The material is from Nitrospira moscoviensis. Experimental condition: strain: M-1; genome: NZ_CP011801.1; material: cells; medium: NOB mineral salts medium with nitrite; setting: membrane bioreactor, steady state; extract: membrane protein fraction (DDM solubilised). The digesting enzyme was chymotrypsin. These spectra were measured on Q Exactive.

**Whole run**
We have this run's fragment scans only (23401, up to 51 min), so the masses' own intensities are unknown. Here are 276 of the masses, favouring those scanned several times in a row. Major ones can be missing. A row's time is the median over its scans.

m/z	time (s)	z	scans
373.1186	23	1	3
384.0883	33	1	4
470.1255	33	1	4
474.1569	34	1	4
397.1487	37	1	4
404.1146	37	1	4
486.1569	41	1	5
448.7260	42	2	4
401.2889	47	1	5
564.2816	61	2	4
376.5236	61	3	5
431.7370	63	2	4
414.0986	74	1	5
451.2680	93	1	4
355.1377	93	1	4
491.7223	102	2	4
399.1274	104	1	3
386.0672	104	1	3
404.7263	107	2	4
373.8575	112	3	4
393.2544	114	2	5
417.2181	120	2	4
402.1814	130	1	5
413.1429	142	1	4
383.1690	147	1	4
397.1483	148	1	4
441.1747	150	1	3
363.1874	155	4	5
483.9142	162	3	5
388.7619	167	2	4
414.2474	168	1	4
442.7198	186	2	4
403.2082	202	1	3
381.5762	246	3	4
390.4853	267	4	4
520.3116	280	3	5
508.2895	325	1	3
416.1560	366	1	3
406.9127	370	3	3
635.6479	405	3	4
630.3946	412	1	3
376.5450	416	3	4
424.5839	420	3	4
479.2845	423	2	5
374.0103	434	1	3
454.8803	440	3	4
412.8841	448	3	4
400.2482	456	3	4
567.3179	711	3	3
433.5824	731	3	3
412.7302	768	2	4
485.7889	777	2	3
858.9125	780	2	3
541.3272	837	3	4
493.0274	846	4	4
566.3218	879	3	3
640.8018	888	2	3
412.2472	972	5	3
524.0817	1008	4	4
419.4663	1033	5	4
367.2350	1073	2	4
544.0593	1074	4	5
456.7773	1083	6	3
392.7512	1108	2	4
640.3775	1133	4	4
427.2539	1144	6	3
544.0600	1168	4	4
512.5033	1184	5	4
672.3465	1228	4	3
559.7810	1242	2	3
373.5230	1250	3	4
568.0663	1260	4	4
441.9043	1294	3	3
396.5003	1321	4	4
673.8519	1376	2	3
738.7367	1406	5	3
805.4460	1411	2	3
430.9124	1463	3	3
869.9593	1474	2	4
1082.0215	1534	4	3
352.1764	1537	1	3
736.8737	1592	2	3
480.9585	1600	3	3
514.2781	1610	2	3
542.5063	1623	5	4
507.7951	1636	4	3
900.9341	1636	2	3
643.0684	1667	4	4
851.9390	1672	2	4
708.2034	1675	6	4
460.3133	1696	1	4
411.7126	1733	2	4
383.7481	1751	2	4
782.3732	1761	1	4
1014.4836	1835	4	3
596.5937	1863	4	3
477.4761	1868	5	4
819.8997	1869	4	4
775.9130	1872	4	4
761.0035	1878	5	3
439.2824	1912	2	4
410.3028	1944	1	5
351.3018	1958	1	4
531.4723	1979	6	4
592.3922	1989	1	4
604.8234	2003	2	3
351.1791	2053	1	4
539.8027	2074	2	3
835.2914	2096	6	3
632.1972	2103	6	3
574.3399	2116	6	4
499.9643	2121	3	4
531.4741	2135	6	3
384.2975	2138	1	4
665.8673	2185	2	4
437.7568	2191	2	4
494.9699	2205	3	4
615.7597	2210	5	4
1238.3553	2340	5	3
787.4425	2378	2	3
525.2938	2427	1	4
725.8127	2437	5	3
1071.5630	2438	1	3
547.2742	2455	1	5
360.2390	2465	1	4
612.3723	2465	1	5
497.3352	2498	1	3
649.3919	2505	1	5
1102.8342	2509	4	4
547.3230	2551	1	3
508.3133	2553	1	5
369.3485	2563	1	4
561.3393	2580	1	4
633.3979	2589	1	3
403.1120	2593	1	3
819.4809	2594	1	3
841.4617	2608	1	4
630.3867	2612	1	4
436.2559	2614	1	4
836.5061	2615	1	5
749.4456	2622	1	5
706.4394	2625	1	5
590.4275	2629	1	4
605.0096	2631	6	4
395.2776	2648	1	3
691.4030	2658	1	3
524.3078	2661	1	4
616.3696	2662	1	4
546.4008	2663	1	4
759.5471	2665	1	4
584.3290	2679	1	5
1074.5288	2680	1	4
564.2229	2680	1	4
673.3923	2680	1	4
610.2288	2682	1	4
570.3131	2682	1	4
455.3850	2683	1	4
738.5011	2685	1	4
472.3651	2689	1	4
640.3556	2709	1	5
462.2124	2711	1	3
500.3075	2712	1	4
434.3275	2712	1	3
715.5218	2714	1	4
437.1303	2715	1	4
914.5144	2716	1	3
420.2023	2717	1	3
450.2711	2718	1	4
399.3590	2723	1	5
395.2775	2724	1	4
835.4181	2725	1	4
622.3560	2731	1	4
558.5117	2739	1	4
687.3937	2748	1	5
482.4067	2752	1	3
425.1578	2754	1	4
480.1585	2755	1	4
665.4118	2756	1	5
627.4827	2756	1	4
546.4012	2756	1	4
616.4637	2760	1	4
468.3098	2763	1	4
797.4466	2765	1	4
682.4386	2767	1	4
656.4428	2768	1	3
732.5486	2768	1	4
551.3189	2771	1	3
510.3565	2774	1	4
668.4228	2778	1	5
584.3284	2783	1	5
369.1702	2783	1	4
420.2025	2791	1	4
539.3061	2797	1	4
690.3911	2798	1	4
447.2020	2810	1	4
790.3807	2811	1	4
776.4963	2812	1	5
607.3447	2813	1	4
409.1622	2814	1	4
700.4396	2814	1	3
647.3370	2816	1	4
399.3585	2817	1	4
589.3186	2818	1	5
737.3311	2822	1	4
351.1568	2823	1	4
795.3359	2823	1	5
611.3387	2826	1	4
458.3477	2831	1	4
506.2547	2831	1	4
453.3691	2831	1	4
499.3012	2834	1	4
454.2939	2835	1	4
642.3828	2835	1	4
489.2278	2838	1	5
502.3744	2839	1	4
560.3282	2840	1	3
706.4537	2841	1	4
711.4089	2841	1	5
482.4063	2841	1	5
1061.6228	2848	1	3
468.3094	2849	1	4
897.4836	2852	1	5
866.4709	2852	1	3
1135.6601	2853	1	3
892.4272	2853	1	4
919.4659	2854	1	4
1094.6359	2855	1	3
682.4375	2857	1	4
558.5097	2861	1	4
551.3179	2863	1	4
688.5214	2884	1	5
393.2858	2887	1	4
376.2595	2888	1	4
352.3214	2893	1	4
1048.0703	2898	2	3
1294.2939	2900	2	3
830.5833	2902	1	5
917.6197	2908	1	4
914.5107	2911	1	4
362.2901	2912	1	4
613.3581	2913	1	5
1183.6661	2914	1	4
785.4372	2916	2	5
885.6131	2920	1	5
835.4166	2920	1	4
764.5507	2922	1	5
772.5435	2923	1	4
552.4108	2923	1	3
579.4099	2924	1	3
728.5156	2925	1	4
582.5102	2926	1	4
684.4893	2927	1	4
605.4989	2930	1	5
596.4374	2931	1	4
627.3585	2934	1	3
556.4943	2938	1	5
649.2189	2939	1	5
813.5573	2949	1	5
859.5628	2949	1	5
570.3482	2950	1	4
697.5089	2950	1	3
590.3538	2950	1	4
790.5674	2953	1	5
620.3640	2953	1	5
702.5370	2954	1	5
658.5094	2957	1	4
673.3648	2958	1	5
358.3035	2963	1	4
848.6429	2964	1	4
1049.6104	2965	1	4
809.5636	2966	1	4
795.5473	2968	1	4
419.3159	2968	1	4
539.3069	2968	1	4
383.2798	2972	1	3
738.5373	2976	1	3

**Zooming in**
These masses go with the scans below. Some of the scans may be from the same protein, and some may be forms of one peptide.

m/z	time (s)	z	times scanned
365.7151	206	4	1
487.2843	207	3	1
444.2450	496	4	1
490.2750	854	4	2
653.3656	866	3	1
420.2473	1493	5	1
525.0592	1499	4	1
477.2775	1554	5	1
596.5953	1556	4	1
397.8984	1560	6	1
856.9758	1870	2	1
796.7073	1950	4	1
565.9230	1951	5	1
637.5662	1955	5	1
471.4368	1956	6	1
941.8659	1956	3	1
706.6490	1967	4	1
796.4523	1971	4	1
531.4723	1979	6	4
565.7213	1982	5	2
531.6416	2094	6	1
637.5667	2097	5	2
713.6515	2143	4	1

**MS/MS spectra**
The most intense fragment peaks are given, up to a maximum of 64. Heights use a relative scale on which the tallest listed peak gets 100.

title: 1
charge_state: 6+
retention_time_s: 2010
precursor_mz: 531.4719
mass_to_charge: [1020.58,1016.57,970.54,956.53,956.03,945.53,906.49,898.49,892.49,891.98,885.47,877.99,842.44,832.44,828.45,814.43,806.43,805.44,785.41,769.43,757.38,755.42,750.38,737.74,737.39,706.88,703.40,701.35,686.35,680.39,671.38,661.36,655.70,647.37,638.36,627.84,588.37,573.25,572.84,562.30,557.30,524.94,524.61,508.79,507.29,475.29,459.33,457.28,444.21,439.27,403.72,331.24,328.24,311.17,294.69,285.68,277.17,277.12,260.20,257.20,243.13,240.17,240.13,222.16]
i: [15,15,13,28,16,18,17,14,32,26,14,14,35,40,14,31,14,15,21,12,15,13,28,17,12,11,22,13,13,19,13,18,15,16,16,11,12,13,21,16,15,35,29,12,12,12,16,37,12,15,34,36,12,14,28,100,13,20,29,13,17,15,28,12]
Assignment: KKSSAGELERAKRQADALVKALEDEKAKL at M+1
Estimated confidence: high
Protein: OmpA-like domain-containing protein (NITMOv2_2507, A0A0K2GD97)
Fragment assignments: {"285.68": "y5-H2O^2+", "832.44": "y7", "457.28": "internal EKAK", "331.24": "y3", "814.43": "y7-H2O", "260.20": "y2", "294.69": "y5^2+", "703.40": "y6", "572.84": "y10^2+", "680.39": "b19^3+", "945.53": "y8", "647.37": "b18^3+", "459.33": "y4", "240.17": "b2-NH3", "1016.57": "y9", "970.54": "b18^2+", "257.20": "b2", "328.24": "internal KAK", "508.79": "y9^2+", "444.21": "internal DEKA", "588.37": "y5"}

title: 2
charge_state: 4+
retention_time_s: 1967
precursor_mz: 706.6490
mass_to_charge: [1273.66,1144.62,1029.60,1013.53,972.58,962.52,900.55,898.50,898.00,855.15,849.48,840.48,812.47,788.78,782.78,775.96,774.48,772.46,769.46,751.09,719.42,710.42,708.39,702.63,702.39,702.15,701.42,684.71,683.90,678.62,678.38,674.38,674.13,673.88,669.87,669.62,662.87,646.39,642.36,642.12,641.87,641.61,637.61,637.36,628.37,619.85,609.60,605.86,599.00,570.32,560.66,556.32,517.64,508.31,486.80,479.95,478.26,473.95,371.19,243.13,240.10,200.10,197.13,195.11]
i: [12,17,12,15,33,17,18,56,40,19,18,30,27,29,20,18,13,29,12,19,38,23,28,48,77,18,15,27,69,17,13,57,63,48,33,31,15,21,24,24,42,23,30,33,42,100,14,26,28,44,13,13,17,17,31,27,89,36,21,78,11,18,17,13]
Assignment: ERAKRQADALVKALEDEKAKLAQEL
Estimated confidence: very high
Protein: OmpA-like domain-containing protein (NITMOv2_2507, A0A0K2GD97)
Fragment assignments: {"619.85": "b11^2+", "478.26": "b8^2+", "243.13": "y2-H2O", "702.39": "prec-NH3^4+", "683.90": "b12^2+", "898.50": "b16^2+ iso1", "570.32": "b10^2+", "898.00": "b16^2+", "719.42": "b13^2+", "840.48": "b7", "788.78": "b21^3+", "772.46": "y7", "599.00": "b16^3+", "708.39": "b19^3+", "479.95": "b13^3+", "812.47": "b22^3+", "684.71": "b18^3+", "710.42": "b13-H2O^2+", "371.19": "y3-H2O", "855.15": "b23^3+", "751.09": "b20^3+", "702.15": "prec-H2O^4+", "775.96": "b14^2+", "900.55": "y8", "200.10": "internal QA", "1144.62": "y10", "962.52": "b17^2+", "517.64": "b14^3+", "701.42": "y6", "560.66": "b15^3+", "1029.60": "y9", "1273.66": "y11"}

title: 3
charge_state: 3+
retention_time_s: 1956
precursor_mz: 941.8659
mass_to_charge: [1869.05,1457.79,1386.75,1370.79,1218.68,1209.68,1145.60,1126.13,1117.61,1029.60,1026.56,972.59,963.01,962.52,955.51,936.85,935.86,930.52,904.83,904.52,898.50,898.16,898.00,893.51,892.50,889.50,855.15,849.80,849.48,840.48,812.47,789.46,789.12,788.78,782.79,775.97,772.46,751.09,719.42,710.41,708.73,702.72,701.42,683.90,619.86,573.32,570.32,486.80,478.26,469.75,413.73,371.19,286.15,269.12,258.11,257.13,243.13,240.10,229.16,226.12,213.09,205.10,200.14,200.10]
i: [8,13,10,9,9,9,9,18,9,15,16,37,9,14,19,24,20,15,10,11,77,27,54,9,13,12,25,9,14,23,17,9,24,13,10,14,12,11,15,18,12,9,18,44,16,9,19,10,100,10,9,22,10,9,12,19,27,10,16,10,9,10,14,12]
Same neutral mass as scan 2, at another charge and at about the same time. Shared peaks include scan 2's b12^2+, b13^2+, b14^2+, b16^2+, b17^2+, y6, y7 and y9.
Assignment: ERAKRQADALVKALEDEKAKLAQEL
Estimated confidence: very high
Protein: OmpA-like domain-containing protein (NITMOv2_2507, A0A0K2GD97)
Fragment assignments: {"478.26": "b8^2+", "898.50": "b16^2+ iso1", "898.00": "b16^2+", "683.90": "b12^2+", "243.13": "y2-H2O", "840.48": "b7", "371.19": "y3-H2O", "935.86": "prec-H2O^3+", "570.32": "b10^2+", "955.51": "b8", "710.41": "b13-H2O^2+", "701.42": "y6", "1126.13": "b20^2+", "1026.56": "b9", "619.86": "b11^2+", "1029.60": "y9", "719.42": "b13^2+", "200.14": "internal AK", "775.97": "b14^2+", "962.52": "b17^2+", "1457.79": "y13", "200.10": "internal QA", "772.46": "y7", "889.50": "b16-NH3^2+", "258.11": "internal QE", "469.75": "b8-NH3^2+", "240.10": "internal QE-H2O", "1386.75": "y12", "286.15": "b2", "1209.68": "b22-NH3^2+", "1117.61": "b20-NH3^2+", "573.32": "y5", "269.12": "b2-NH3", "1869.05": "y17"}

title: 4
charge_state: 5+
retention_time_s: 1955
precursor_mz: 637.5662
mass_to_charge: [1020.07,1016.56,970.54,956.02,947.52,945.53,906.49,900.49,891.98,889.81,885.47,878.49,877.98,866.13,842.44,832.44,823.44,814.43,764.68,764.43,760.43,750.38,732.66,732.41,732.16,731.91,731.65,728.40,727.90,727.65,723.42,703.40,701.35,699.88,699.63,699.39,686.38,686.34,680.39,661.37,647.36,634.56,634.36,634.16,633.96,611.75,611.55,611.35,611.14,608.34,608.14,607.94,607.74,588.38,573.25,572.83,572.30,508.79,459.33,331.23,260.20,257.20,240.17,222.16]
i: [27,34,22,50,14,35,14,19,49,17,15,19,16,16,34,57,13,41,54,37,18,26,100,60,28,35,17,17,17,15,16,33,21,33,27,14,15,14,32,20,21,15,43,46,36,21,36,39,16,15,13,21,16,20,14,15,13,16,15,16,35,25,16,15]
Assignment: KKSSAGELERAKRQADALVKALEDEKAKL at M+1
Estimated confidence: high
Protein: OmpA-like domain-containing protein (NITMOv2_2507, A0A0K2GD97)
Fragment assignments: {"832.44": "y7", "634.16": "prec-NH3^5+ iso1", "634.36": "b12-H2O^2+", "814.43": "y7-H2O", "633.96": "prec-NH3^5+", "945.53": "y8", "260.20": "y2", "1016.56": "y9", "703.40": "y6", "680.39": "b19^3+", "1020.07": "b19^2+", "257.20": "b2", "970.54": "b18^2+", "647.36": "b18^3+", "611.75": "y28^5+", "588.38": "y5", "878.49": "b16^2+", "331.23": "y3", "508.79": "y9^2+", "240.17": "b2-NH3", "459.33": "y4", "572.83": "y10^2+"}

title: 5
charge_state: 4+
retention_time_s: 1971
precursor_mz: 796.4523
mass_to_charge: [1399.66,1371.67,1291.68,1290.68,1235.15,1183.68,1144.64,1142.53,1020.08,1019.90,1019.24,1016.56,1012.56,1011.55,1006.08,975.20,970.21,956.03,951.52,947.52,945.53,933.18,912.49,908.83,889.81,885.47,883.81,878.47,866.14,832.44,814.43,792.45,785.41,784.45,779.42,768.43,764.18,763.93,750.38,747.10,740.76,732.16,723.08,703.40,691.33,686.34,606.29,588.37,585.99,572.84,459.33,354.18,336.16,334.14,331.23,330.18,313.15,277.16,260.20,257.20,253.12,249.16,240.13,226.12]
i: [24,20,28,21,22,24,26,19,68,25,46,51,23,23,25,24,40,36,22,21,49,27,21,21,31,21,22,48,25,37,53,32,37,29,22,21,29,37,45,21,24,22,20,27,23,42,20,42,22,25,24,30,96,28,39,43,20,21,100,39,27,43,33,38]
Assignment: KKSSAGELERAKRQADALVKALEDEKAKL
Estimated confidence: high
Protein: OmpA-like domain-containing protein (NITMOv2_2507, A0A0K2GD97)
Fragment assignments: {"260.20": "y2", "1020.08": "b19^2+", "814.43": "y7-H2O", "1016.56": "y9", "945.53": "y8", "878.47": "b16^2+", "588.37": "y5", "331.23": "y3", "257.20": "b2", "832.44": "y7", "703.40": "y6", "572.84": "y10^2+", "975.20": "b27^3+", "459.33": "y4", "951.52": "b26^3+", "585.99": "b16^3+", "908.83": "b25^3+", "912.49": "b9-H2O", "723.08": "b20^3+"}

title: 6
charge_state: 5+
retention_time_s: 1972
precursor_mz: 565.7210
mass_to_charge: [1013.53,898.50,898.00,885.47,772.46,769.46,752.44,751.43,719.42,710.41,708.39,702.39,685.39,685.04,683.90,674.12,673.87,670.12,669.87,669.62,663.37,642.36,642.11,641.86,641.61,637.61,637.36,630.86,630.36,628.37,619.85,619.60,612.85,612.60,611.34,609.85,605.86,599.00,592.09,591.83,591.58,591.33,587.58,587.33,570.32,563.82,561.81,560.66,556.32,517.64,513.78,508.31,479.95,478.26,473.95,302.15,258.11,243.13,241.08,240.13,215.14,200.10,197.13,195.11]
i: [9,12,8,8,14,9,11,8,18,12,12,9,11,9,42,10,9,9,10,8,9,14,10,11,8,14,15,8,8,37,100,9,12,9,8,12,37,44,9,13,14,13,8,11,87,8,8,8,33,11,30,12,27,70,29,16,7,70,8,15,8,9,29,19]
Assignment: ERAKRQADALVKALEDEKAKLAQEL at M+1
Estimated confidence: very high
Protein: OmpA-like domain-containing protein (NITMOv2_2507, A0A0K2GD97)
Fragment assignments: {"619.85": "b11^2+", "570.32": "b10^2+", "478.26": "b8^2+", "243.13": "y2-H2O", "599.00": "b16^3+", "683.90": "b12^2+", "513.78": "b9^2+", "479.95": "b13^3+", "719.42": "b13^2+", "772.46": "y7", "710.41": "b13-H2O^2+", "898.50": "b16^2+ iso1", "708.39": "b19^3+", "517.64": "b14^3+", "752.44": "b6-H2O iso1", "200.10": "internal QA", "751.43": "b6-H2O", "611.34": "b11-NH3^2+", "898.00": "b16^2+", "560.66": "b15^3+", "561.81": "b10-NH3^2+", "258.11": "internal QE"}

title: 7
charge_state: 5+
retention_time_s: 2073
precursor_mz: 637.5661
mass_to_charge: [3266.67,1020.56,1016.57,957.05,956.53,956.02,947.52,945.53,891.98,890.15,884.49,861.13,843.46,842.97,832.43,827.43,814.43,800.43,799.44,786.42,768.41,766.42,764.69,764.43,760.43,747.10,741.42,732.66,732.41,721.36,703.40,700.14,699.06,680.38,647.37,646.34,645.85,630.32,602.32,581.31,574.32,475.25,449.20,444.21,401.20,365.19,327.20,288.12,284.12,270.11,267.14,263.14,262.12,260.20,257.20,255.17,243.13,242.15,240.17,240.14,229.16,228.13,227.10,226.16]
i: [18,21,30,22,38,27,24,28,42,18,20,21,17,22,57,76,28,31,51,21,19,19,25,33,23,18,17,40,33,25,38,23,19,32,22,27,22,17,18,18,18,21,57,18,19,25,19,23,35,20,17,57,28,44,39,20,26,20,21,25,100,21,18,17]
Assignment: KKSSAGELERAKRQADALVKALEDEKAKL at M+1
Estimated confidence: high
Protein: OmpA-like domain-containing protein (NITMOv2_2507, A0A0K2GD97)
Fragment assignments: {"832.43": "y7", "260.20": "y2", "257.20": "b2", "703.40": "y6", "680.38": "b19^3+", "1016.57": "y9", "814.43": "y7-H2O", "945.53": "y8", "647.37": "b18^3+", "240.17": "b2-NH3", "327.20": "b3-NH3"}

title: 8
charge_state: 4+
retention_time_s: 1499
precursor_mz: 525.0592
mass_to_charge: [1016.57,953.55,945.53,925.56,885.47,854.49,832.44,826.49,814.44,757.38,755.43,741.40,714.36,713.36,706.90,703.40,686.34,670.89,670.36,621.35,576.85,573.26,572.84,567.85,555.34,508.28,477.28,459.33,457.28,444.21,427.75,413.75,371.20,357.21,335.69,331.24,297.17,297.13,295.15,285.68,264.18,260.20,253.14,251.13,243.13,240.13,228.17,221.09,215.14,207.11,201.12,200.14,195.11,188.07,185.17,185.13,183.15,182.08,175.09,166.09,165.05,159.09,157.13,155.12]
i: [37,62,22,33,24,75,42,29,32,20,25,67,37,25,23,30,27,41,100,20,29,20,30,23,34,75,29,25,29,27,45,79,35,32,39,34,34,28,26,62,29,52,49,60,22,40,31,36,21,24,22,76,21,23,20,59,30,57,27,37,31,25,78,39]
Against scan 5, this peptide measures about 1085.57 Da lighter. Recurring here: that scan's y2, y3, y4, y6, y7, y8, y9 and y10^2+. Shifted by that mass, divided by the ion's charge: that scan's b16^2+ to 335.69 (b6^2+ here).
Assignment: AKRQADALVKALEDEKAKL
Estimated confidence: very high
Protein: OmpA-like domain-containing protein (NITMOv2_2507, A0A0K2GD97)
Fragment assignments: {"670.36": "b6", "157.13": "internal AL-CO", "200.14": "b2", "854.49": "b8", "741.40": "b7", "285.68": "y5-H2O^2+", "953.55": "b9", "185.13": "internal AL", "260.20": "y2", "427.75": "b8^2+", "832.44": "y7", "335.69": "b6^2+", "1016.57": "y9", "371.20": "b7^2+", "331.24": "y3", "555.34": "b5", "925.56": "a9", "814.44": "y7-H2O", "228.17": "internal VK", "572.84": "y10^2+", "703.40": "y6", "826.49": "a8", "477.28": "b9^2+", "457.28": "internal EKAK", "576.85": "b11^2+", "444.21": "internal DEKA", "459.33": "y4", "755.43": "b14^2+", "567.85": "b11-H2O^2+", "243.13": "internal LE", "945.53": "y8", "215.14": "internal LE-CO"}

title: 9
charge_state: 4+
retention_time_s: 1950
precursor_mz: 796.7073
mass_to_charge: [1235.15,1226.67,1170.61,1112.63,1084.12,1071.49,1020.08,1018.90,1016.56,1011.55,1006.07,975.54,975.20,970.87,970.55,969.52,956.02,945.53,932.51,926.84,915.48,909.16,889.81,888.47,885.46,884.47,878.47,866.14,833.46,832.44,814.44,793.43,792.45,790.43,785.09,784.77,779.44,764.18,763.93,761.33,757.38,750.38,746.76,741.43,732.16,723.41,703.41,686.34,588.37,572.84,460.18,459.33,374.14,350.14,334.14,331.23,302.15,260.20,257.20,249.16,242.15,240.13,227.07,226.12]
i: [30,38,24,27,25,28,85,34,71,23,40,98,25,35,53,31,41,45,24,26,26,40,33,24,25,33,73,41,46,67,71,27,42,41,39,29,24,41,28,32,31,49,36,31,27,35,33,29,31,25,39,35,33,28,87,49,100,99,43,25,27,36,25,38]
Assignment: KKSSAGELERAKRQADALVKALEDEKAKL at M+1
Estimated confidence: high
Protein: OmpA-like domain-containing protein (NITMOv2_2507, A0A0K2GD97)
Fragment assignments: {"260.20": "y2", "975.54": "b27^3+ iso1", "1020.08": "b19^2+", "878.47": "b16^2+", "814.44": "y7-H2O", "1016.56": "y9", "832.44": "y7", "970.55": "b18^2+", "331.23": "y3", "945.53": "y8", "257.20": "b2", "746.76": "b21^3+", "459.33": "y4", "1018.90": "y28^3+", "703.41": "y6", "588.37": "y5", "1084.12": "b20^2+", "572.84": "y10^2+", "975.20": "b27^3+", "1011.55": "b19-NH3^2+"}

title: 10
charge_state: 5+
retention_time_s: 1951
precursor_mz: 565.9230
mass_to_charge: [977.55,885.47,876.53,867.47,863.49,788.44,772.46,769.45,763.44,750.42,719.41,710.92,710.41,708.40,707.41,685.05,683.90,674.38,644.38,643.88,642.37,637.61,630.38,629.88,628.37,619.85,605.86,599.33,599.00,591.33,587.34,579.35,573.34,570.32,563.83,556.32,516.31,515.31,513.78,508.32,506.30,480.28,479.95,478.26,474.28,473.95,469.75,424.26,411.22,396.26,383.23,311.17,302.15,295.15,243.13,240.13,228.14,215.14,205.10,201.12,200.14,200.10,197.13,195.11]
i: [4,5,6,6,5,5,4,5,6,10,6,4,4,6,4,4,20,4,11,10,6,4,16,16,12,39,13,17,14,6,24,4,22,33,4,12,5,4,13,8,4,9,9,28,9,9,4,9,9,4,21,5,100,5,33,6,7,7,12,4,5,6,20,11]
Assignment: ERAKRQADALVKALEDEKAKLAQEL at M+2
Estimated confidence: high
Protein: OmpA-like domain-containing protein (NITMOv2_2507, A0A0K2GD97)
Fragment assignments: {"619.85": "b11^2+", "570.32": "b10^2+", "243.13": "y2-H2O", "478.26": "b8^2+", "683.90": "b12^2+", "599.33": "b16^3+ iso1", "599.00": "b16^3+", "513.78": "b9^2+", "480.28": "b13^3+ iso1", "479.95": "b13^3+", "708.40": "b19^3+", "719.41": "b13^2+", "769.45": "b6", "772.46": "y7", "506.30": "y9-H2O^2+", "710.92": "b13-H2O^2+ iso1", "515.31": "y9^2+", "710.41": "b13-H2O^2+", "469.75": "b8-NH3^2+"}

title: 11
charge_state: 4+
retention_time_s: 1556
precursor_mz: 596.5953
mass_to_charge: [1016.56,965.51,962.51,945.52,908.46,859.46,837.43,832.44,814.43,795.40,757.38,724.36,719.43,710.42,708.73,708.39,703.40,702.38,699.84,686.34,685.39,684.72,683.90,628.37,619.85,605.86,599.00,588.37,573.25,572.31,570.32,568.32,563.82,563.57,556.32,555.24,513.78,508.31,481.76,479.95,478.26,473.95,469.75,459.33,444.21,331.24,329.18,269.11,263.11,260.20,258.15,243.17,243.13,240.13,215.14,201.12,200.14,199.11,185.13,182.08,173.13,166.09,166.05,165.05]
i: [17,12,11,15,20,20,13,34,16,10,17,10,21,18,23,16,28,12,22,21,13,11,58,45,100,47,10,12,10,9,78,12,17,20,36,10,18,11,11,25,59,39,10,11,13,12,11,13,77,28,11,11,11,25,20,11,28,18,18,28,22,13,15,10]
Assignment: ERAKRQADALVKALEDEKAKL at M+1
Estimated confidence: very high
Protein: OmpA-like domain-containing protein (NITMOv2_2507, A0A0K2GD97)
Fragment assignments: {"619.85": "b11^2+", "570.32": "b10^2+", "478.26": "b8^2+", "683.90": "b12^2+", "832.44": "y7", "703.40": "y6", "260.20": "y2", "200.14": "internal AK", "479.95": "b13^3+", "240.13": "internal EK-H2O", "708.73": "b19^3+ iso1", "719.43": "b13^2+", "215.14": "internal LE-CO", "185.13": "internal AL", "710.42": "b13-H2O^2+", "513.78": "b9^2+", "1016.56": "y9", "814.43": "y7-H2O", "708.39": "b19^3+", "945.52": "y8", "444.21": "internal DEKA", "685.39": "y6-H2O", "331.24": "y3", "588.37": "y5", "329.18": "internal EKA", "684.72": "b18^3+", "243.13": "internal LE", "258.15": "internal EK", "962.51": "b17^2+", "243.17": "y2-NH3", "459.33": "y4", "599.00": "b16^3+", "469.75": "b8-NH3^2+"}

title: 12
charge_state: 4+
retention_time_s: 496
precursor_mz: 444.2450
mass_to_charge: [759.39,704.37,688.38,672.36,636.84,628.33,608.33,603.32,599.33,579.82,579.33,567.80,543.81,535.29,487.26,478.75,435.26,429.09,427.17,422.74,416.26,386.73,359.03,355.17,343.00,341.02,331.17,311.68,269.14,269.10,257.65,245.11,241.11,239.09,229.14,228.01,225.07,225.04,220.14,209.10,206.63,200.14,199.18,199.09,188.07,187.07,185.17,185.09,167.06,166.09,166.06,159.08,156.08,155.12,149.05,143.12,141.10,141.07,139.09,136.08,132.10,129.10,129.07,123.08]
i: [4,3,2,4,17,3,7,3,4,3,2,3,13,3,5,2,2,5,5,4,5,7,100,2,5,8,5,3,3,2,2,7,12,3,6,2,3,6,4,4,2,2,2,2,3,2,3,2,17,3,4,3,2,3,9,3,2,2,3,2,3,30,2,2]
Assignment: KKSSAGELERAKRQAD
Estimated confidence: very high
Protein: OmpA-like domain-containing protein (NITMOv2_2507, A0A0K2GD97)
Fragment assignments: {"129.10": "b2^2+", "636.84": "y11^2+", "543.81": "b10^2+", "608.33": "y10^2+", "487.26": "y8^2+", "672.36": "y12^2+", "422.74": "y7^2+", "759.39": "y14^2+", "599.33": "y5-H2O", "535.29": "b10-NH3^2+", "628.33": "y11-NH3^2+", "579.82": "b11^2+ iso1", "187.07": "y2-H2O", "478.75": "y8-NH3^2+", "579.33": "b11^2+", "688.38": "y6"}

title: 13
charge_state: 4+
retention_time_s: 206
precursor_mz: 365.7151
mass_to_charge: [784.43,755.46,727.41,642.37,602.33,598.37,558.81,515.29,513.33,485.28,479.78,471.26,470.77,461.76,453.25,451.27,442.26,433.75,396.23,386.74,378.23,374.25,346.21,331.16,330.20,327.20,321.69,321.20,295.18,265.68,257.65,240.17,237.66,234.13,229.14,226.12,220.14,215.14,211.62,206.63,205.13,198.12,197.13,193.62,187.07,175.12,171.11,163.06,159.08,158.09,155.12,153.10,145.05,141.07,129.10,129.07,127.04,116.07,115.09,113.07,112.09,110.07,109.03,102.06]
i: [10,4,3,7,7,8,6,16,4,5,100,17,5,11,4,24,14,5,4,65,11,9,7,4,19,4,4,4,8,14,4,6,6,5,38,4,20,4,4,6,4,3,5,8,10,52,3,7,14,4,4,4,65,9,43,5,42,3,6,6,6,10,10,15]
Relative to scan 12, this peptide measures about 314.12 Da lighter. Recurring here: that scan's b2^2+. Moved by the same mass, divided by the ion's charge: that scan's y6 to 374.25 (y3 here), y7^2+ to 265.68 (y4^2+ here), y8^2+ to 330.20 (y5^2+ here), y10^2+ to 451.27 (y7^2+ here), y11^2+ to 479.78 (y8^2+ here).
Assignment: KKSSAGELERAKR
Estimated confidence: very high
Protein: OmpA-like domain-containing protein (NITMOv2_2507, A0A0K2GD97)
Fragment assignments: {"479.78": "y8^2+", "386.74": "y6^2+", "175.12": "y1", "129.10": "b2^2+", "451.27": "y7^2+", "330.20": "y5^2+", "471.26": "y8-NH3^2+", "515.29": "y9^2+", "102.06": "Imm-E", "159.08": "internal SA", "265.68": "y4^2+", "442.26": "y7-H2O^2+", "378.23": "y6-NH3^2+", "187.07": "internal GE", "141.07": "internal SA-H2O", "374.25": "y3", "602.33": "y11^2+", "642.37": "y5-NH3", "112.09": "Imm-R-NH3", "558.81": "y10^2+", "240.17": "b2-NH3", "470.77": "y8-H2O^2+", "129.07": "internal AG", "485.28": "internal ERAK", "321.20": "y5-H2O^2+", "321.69": "y5-NH3^2+", "158.09": "y1-NH3", "513.33": "y4-NH3", "755.46": "y6-NH3", "327.20": "b3-NH3"}

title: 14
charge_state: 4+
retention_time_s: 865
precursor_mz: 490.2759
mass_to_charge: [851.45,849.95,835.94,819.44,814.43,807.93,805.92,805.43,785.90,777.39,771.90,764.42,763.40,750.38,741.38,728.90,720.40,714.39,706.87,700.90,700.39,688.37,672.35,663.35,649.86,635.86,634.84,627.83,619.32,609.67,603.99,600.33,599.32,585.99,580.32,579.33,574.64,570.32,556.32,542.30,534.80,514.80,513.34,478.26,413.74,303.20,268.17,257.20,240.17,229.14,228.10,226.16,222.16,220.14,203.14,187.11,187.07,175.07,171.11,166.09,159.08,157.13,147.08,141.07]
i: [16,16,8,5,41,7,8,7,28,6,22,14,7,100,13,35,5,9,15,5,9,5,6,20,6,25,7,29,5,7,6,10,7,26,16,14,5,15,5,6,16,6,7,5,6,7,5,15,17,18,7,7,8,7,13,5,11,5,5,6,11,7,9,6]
Against scan 12, this peptide measures about 184.12 Da heavier. Moved by the same mass, divided by the ion's charge: scan 12's y7^2+ to 514.80 (y9^2+ here), y10^2+ to 700.39 (y12^2+ here), y11^2+ to 728.90 (y13^2+ here), y12^2+ to 764.42 (y14^2+ here), y14^2+ to 851.45 (y16^2+ here).
Assignment: KKSSAGELERAKRQADAL
Estimated confidence: very high
Protein: OmpA-like domain-containing protein (NITMOv2_2507, A0A0K2GD97)
Fragment assignments: {"728.90": "y13^2+", "585.99": "b16^3+", "635.86": "y11^2+", "240.17": "b2-NH3", "851.45": "y16^2+", "257.20": "b2", "764.42": "y14^2+", "203.14": "y2", "700.39": "y12^2+", "807.93": "y15^2+", "609.67": "b17^3+", "514.80": "y9^2+", "688.37": "b7"}

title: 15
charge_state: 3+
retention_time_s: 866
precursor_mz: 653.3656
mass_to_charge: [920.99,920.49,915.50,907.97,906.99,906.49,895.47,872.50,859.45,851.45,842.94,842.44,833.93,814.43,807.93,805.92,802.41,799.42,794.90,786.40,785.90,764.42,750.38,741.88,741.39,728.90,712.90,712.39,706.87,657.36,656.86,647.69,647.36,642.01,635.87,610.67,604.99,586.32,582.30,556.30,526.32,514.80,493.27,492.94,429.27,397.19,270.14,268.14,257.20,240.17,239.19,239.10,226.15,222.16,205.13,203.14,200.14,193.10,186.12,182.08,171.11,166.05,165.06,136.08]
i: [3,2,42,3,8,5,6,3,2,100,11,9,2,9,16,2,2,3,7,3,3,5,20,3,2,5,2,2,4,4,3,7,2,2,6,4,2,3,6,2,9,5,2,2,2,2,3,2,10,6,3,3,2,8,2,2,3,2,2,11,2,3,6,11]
Same neutral mass as scan 14, in a different charge state and at about the same time. The peaks in common include that scan's b2, y2, y9^2+, y11^2+, y13^2+, y14^2+, y15^2+ and y16^2+.
Assignment: KKSSAGELERAKRQADAL
Estimated confidence: very high
Protein: OmpA-like domain-containing protein (NITMOv2_2507, A0A0K2GD97)
Fragment assignments: {"851.45": "y16^2+", "915.50": "y17^2+", "807.93": "y15^2+", "842.94": "y16-NH3^2+", "257.20": "b2", "842.44": "y16-H2O^2+", "906.99": "y17-NH3^2+", "647.69": "prec-NH3^3+", "240.17": "b2-NH3", "635.87": "y11^2+", "514.80": "y9^2+", "764.42": "y14^2+", "728.90": "y13^2+", "906.49": "y17-H2O^2+", "610.67": "y17^3+", "799.42": "y15-NH3^2+", "239.19": "b2-H2O", "200.14": "internal AK", "872.50": "y8", "647.36": "prec-H2O^3+", "203.14": "y2"}

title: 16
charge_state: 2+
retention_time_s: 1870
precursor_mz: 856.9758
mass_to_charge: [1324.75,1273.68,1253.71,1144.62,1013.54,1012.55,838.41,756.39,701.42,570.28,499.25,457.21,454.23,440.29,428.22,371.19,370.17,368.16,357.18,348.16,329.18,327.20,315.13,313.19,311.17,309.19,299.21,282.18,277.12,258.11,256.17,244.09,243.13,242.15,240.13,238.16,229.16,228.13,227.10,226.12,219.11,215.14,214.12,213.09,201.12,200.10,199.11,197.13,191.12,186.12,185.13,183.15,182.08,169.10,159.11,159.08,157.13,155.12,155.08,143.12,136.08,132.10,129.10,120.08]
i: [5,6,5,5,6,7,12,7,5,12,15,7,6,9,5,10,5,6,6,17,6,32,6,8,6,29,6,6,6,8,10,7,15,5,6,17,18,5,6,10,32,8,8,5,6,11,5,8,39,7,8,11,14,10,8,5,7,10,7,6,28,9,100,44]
Assignment: (+27.99)-VKALEDEKAKLAQEL
Estimated confidence: moderate
Protein: OmpA-like domain-containing protein (NITMOv2_2507, A0A0K2GD97), if the peptide is right
Fragment assignments: {"327.20": "b3", "309.19": "b3-H2O", "238.16": "b2-H2O", "243.13": "y2-H2O", "371.19": "y3-H2O", "256.17": "b2", "440.29": "b4", "132.10": "y1", "313.19": "internal LAQ", "299.21": "a3", "329.18": "internal EKA", "311.17": "internal EKA-H2O", "701.42": "y6", "1144.62": "y10", "1253.71": "b11", "1324.75": "b12"}

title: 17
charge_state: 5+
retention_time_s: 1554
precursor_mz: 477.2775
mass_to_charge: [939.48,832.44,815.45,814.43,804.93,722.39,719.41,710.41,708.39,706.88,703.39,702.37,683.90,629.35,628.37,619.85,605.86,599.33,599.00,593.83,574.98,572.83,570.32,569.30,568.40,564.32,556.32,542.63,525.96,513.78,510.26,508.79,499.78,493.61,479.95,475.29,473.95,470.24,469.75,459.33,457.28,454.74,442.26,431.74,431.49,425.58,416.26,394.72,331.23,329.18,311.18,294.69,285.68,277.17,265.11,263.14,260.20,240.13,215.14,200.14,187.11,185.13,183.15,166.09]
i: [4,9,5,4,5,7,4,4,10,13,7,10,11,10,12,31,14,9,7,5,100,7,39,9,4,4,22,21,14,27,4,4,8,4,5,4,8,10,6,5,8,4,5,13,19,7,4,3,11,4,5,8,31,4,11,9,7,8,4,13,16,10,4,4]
Against scan 8, the neutral mass is about 285.14 Da heavier. Shared peaks include scan 8's y2, y3, y4, y7 and y10^2+. Moved by the same mass, divided by the ion's charge: that scan's b7^2+ to 513.78 (b9^2+ here), b8^2+ to 570.32 (b10^2+ here), b9^2+ to 619.85 (b11^2+ here), b11^2+ to 719.41 (b13^2+ here).
Assignment: ERAKRQADALVKALEDEKAKL
Estimated confidence: very high
Protein: OmpA-like domain-containing protein (NITMOv2_2507, A0A0K2GD97)
Fragment assignments: {"570.32": "b10^2+", "619.85": "b11^2+", "285.68": "y5-H2O^2+", "513.78": "b9^2+", "683.90": "b12^2+", "331.23": "y3", "708.39": "b19^3+", "599.33": "b16^3+ iso1", "832.44": "y7", "499.78": "y9-H2O^2+", "457.28": "internal EKAK", "294.69": "y5^2+", "260.20": "y2", "572.83": "y10^2+", "599.00": "b16^3+", "469.75": "b8-NH3^2+", "459.33": "y4", "479.95": "b13^3+", "329.18": "internal EKA", "814.43": "y7-H2O", "719.41": "b13^2+", "710.41": "b13-H2O^2+", "564.32": "y10-NH3^2+", "508.79": "y9^2+"}

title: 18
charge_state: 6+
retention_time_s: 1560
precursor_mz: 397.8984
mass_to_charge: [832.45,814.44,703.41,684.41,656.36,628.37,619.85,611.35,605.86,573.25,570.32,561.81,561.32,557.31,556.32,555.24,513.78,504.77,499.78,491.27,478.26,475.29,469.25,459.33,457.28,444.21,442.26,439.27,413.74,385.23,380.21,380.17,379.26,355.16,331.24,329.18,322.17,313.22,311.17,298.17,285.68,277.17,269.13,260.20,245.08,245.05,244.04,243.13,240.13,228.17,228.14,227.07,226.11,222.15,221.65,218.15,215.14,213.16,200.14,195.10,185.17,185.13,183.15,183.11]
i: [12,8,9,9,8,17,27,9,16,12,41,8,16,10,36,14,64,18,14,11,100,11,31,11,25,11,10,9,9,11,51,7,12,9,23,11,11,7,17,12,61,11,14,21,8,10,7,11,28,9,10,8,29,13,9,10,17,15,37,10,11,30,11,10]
The same neutral mass as scan 17, in a different charge state and at about the same time. The peaks in common include that scan's b9^2+, b10^2+, b11^2+, y2, y3, y4 and y7.
Assignment: ERAKRQADALVKALEDEKAKL
Estimated confidence: very high
Protein: OmpA-like domain-containing protein (NITMOv2_2507, A0A0K2GD97)
Fragment assignments: {"478.26": "b8^2+", "513.78": "b9^2+", "285.68": "y5-H2O^2+", "570.32": "b10^2+", "200.14": "internal AK", "469.25": "b8-H2O^2+", "185.13": "internal AL", "619.85": "b11^2+", "457.28": "internal EKAK", "331.24": "y3", "260.20": "y2", "504.77": "b9-H2O^2+", "215.14": "internal LE-CO", "311.17": "internal EKA-H2O", "561.32": "b10-H2O^2+", "213.16": "internal LV", "269.13": "b2-NH3", "499.78": "y9-H2O^2+", "832.45": "y7", "243.13": "internal LE", "459.33": "y4", "185.17": "internal LV-CO", "329.18": "internal EKA", "444.21": "internal DEKA", "385.23": "b6^2+", "442.26": "internal KALE", "228.17": "internal VK", "703.41": "y6", "221.65": "y4-NH3^2+", "611.35": "b11-NH3^2+", "561.81": "b10-NH3^2+", "814.44": "y7-H2O", "245.08": "internal ED", "227.07": "internal ED-H2O", "313.22": "y3-H2O"}

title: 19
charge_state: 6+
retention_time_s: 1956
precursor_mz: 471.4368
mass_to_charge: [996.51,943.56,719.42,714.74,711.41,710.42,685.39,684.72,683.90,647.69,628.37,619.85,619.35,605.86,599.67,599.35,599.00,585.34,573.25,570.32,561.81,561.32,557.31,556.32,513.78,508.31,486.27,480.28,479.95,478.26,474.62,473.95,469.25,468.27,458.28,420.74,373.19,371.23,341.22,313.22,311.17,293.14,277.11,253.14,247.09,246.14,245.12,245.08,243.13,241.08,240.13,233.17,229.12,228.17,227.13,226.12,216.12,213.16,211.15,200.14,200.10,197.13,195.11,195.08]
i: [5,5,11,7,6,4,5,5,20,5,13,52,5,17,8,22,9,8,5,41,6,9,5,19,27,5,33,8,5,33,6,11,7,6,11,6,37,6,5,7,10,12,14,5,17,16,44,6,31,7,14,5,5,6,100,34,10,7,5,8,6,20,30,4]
The same neutral mass as scan 3, in a different charge state and at about the same time. Recurring here: scan 3's b8^2+, b10^2+, b11^2+, b12^2+ and b13^2+.
Assignment: ERAKRQADALVKALEDEKAKLAQEL
Estimated confidence: high
Protein: OmpA-like domain-containing protein (NITMOv2_2507, A0A0K2GD97)
Fragment assignments: {"619.85": "b11^2+", "570.32": "b10^2+", "478.26": "b8^2+", "243.13": "y2-H2O", "513.78": "b9^2+", "683.90": "b12^2+", "719.42": "b13^2+", "599.00": "b16^3+", "561.32": "b10-H2O^2+", "480.28": "b13^3+ iso1", "469.25": "b8-H2O^2+", "313.22": "internal KAL", "420.74": "b7^2+", "561.81": "b10-NH3^2+", "479.95": "b13^3+", "684.72": "b18^3+", "710.42": "b13-H2O^2+"}

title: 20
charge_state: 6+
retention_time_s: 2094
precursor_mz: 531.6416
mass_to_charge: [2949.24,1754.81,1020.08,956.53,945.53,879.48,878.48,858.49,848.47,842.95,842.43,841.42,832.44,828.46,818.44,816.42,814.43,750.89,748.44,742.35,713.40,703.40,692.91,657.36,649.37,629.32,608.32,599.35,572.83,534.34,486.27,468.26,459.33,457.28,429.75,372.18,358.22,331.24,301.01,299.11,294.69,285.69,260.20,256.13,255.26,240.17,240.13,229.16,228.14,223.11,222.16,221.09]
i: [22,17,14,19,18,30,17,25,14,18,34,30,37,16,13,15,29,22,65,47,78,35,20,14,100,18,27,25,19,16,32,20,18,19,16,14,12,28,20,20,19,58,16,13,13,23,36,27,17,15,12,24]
Assignment: KKSSAGELERAKRQADALVKALEDEKAKL at M+2
Estimated confidence: high
Protein: OmpA-like domain-containing protein (NITMOv2_2507, A0A0K2GD97)
Fragment assignments: {"285.69": "y5-H2O^2+", "832.44": "y7", "703.40": "y6", "814.43": "y7-H2O", "331.24": "y3", "240.17": "b2-NH3", "294.69": "y5^2+", "572.83": "y10^2+", "945.53": "y8", "459.33": "y4", "878.48": "b16^2+", "260.20": "y2", "372.18": "internal ELE", "1020.08": "b19^2+"}

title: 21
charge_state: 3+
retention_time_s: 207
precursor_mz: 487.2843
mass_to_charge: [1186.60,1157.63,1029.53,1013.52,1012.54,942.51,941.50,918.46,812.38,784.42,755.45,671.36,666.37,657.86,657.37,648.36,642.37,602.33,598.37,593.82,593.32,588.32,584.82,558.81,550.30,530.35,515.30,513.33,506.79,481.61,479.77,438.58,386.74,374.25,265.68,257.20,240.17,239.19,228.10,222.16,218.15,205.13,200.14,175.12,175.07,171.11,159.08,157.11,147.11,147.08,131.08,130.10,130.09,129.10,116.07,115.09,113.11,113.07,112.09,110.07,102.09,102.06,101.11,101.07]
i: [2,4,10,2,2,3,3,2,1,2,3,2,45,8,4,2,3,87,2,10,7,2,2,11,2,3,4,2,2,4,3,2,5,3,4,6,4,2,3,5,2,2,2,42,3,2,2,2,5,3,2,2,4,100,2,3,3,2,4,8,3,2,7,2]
Same neutral mass as scan 13, at another charge and at about the same time. Shared peaks include that scan's y1, y3, y4^2+, y6^2+, y8^2+, y9^2+, y10^2+ and y11^2+.
Assignment: KKSSAGELERAKR
Estimated confidence: very high
Protein: OmpA-like domain-containing protein (NITMOv2_2507, A0A0K2GD97)
Fragment assignments: {"129.10": "b2^2+", "602.33": "y11^2+", "666.37": "y12^2+", "175.12": "y1", "558.81": "y10^2+", "593.82": "y11-NH3^2+", "657.86": "y12-NH3^2+", "101.11": "a1", "593.32": "y11-H2O^2+", "257.20": "b2", "386.74": "y6^2+", "1157.63": "b11", "657.37": "y12-H2O^2+", "112.09": "Imm-R-NH3", "481.61": "prec-NH3^3+", "265.68": "y4^2+", "515.30": "y9^2+", "240.17": "b2-NH3", "374.25": "y3", "479.77": "y8^2+", "642.37": "y5-NH3", "175.07": "internal SS", "147.08": "internal SS-CO", "530.35": "y4", "102.06": "Imm-E", "157.11": "y1-H2O", "200.14": "internal AK", "513.33": "y4-NH3", "239.19": "b2-H2O", "550.30": "y10-NH3^2+", "159.08": "internal SA", "784.42": "b8-NH3", "506.79": "y9-NH3^2+", "131.08": "internal SA-CO"}

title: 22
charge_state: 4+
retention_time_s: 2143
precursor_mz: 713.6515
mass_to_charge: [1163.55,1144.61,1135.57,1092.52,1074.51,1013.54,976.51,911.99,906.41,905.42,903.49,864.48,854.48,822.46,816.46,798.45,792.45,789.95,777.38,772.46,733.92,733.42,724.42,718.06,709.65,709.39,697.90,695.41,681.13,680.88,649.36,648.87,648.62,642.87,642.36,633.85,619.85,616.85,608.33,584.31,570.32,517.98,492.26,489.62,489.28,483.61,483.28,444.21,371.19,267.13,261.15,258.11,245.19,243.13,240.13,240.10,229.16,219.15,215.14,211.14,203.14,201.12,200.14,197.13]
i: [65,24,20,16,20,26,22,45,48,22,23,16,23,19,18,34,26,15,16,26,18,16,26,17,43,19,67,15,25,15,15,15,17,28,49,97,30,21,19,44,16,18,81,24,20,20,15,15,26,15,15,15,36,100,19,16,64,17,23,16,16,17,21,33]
Assignment: no confident match

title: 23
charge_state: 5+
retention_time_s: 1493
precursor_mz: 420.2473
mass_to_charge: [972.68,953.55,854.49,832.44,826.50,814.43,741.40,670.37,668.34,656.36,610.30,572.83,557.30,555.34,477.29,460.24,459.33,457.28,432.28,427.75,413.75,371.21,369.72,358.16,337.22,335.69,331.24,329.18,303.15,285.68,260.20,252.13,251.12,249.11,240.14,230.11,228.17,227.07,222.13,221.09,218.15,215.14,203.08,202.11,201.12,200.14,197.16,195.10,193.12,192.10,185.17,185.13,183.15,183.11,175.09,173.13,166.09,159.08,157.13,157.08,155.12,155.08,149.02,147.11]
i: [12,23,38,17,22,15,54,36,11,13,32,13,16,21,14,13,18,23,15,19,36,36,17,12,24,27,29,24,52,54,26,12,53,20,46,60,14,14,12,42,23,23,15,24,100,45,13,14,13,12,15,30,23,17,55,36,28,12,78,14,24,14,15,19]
The same neutral mass as scan 8, in a different charge state and at about the same time. The peaks in common include scan 8's b8^2+, b9, b9^2+, y2, y3, y4, y7 and y10^2+.
Assignment: AKRQADALVKALEDEKAKL
Estimated confidence: very high
Protein: OmpA-like domain-containing protein (NITMOv2_2507, A0A0K2GD97)
Fragment assignments: {"285.68": "y5-H2O^2+", "741.40": "b7", "200.14": "b2", "854.49": "b8", "371.21": "b7^2+", "670.37": "b6", "331.24": "y3", "335.69": "b6^2+", "260.20": "y2", "329.18": "internal EKA", "457.28": "internal EKAK", "953.55": "b9", "826.50": "a8", "555.34": "b5", "427.75": "b8^2+", "459.33": "y4", "183.11": "b2-NH3", "832.44": "y7", "814.43": "y7-H2O", "477.29": "b9^2+", "572.83": "y10^2+", "358.16": "internal LED"}

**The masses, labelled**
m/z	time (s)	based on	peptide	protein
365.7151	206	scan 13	KKSSAGELERAKR	OmpA-like domain-containing protein (A0A0K2GD97)
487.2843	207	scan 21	KKSSAGELERAKR	OmpA-like domain-containing protein (A0A0K2GD97)
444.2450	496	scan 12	KKSSAGELERAKRQAD	OmpA-like domain-containing protein (A0A0K2GD97)
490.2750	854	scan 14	KKSSAGELERAKRQADAL	OmpA-like domain-containing protein (A0A0K2GD97)
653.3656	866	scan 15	KKSSAGELERAKRQADAL	OmpA-like domain-containing protein (A0A0K2GD97)
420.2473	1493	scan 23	AKRQADALVKALEDEKAKL	OmpA-like domain-containing protein (A0A0K2GD97)
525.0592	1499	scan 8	AKRQADALVKALEDEKAKL	OmpA-like domain-containing protein (A0A0K2GD97)
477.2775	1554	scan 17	ERAKRQADALVKALEDEKAKL	OmpA-like domain-containing protein (A0A0K2GD97)
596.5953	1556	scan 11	ERAKRQADALVKALEDEKAKL at M+1	OmpA-like domain-containing protein (A0A0K2GD97)
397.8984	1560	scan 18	ERAKRQADALVKALEDEKAKL	OmpA-like domain-containing protein (A0A0K2GD97)
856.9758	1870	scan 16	(+27.99)-VKALEDEKAKLAQEL (uncertain)	OmpA-like domain-containing protein (A0A0K2GD97), if the peptide is right
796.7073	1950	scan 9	KKSSAGELERAKRQADALVKALEDEKAKL at M+1	OmpA-like domain-containing protein (A0A0K2GD97)
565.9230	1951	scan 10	ERAKRQADALVKALEDEKAKLAQEL at M+2	OmpA-like domain-containing protein (A0A0K2GD97)
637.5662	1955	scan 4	KKSSAGELERAKRQADALVKALEDEKAKL at M+1	OmpA-like domain-containing protein (A0A0K2GD97)
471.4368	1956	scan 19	ERAKRQADALVKALEDEKAKLAQEL	OmpA-like domain-containing protein (A0A0K2GD97)
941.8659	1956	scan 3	ERAKRQADALVKALEDEKAKLAQEL	OmpA-like domain-containing protein (A0A0K2GD97)
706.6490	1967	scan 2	ERAKRQADALVKALEDEKAKLAQEL	OmpA-like domain-containing protein (A0A0K2GD97)
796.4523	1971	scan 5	KKSSAGELERAKRQADALVKALEDEKAKL	OmpA-like domain-containing protein (A0A0K2GD97)
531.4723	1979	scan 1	KKSSAGELERAKRQADALVKALEDEKAKL at M+1	OmpA-like domain-containing protein (A0A0K2GD97)
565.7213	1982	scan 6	ERAKRQADALVKALEDEKAKLAQEL at M+1	OmpA-like domain-containing protein (A0A0K2GD97)
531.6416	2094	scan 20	KKSSAGELERAKRQADALVKALEDEKAKL at M+2	OmpA-like domain-containing protein (A0A0K2GD97)
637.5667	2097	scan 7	KKSSAGELERAKRQADALVKALEDEKAKL at M+1	OmpA-like domain-containing protein (A0A0K2GD97)
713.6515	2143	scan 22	no label	-

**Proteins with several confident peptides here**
- Scans 1, 2, 3, 4, 5, 6, 7, 8, 9, 10, 11, 12, 13, 14, 15, 17, 18, 19, 20, 21 and 23: 7 peptides of OmpA-like domain-containing protein (NITMOv2_2507, A0A0K2GD97). These scans cover residues 36-68 of its 513 residues. Scan 16 may belong here too.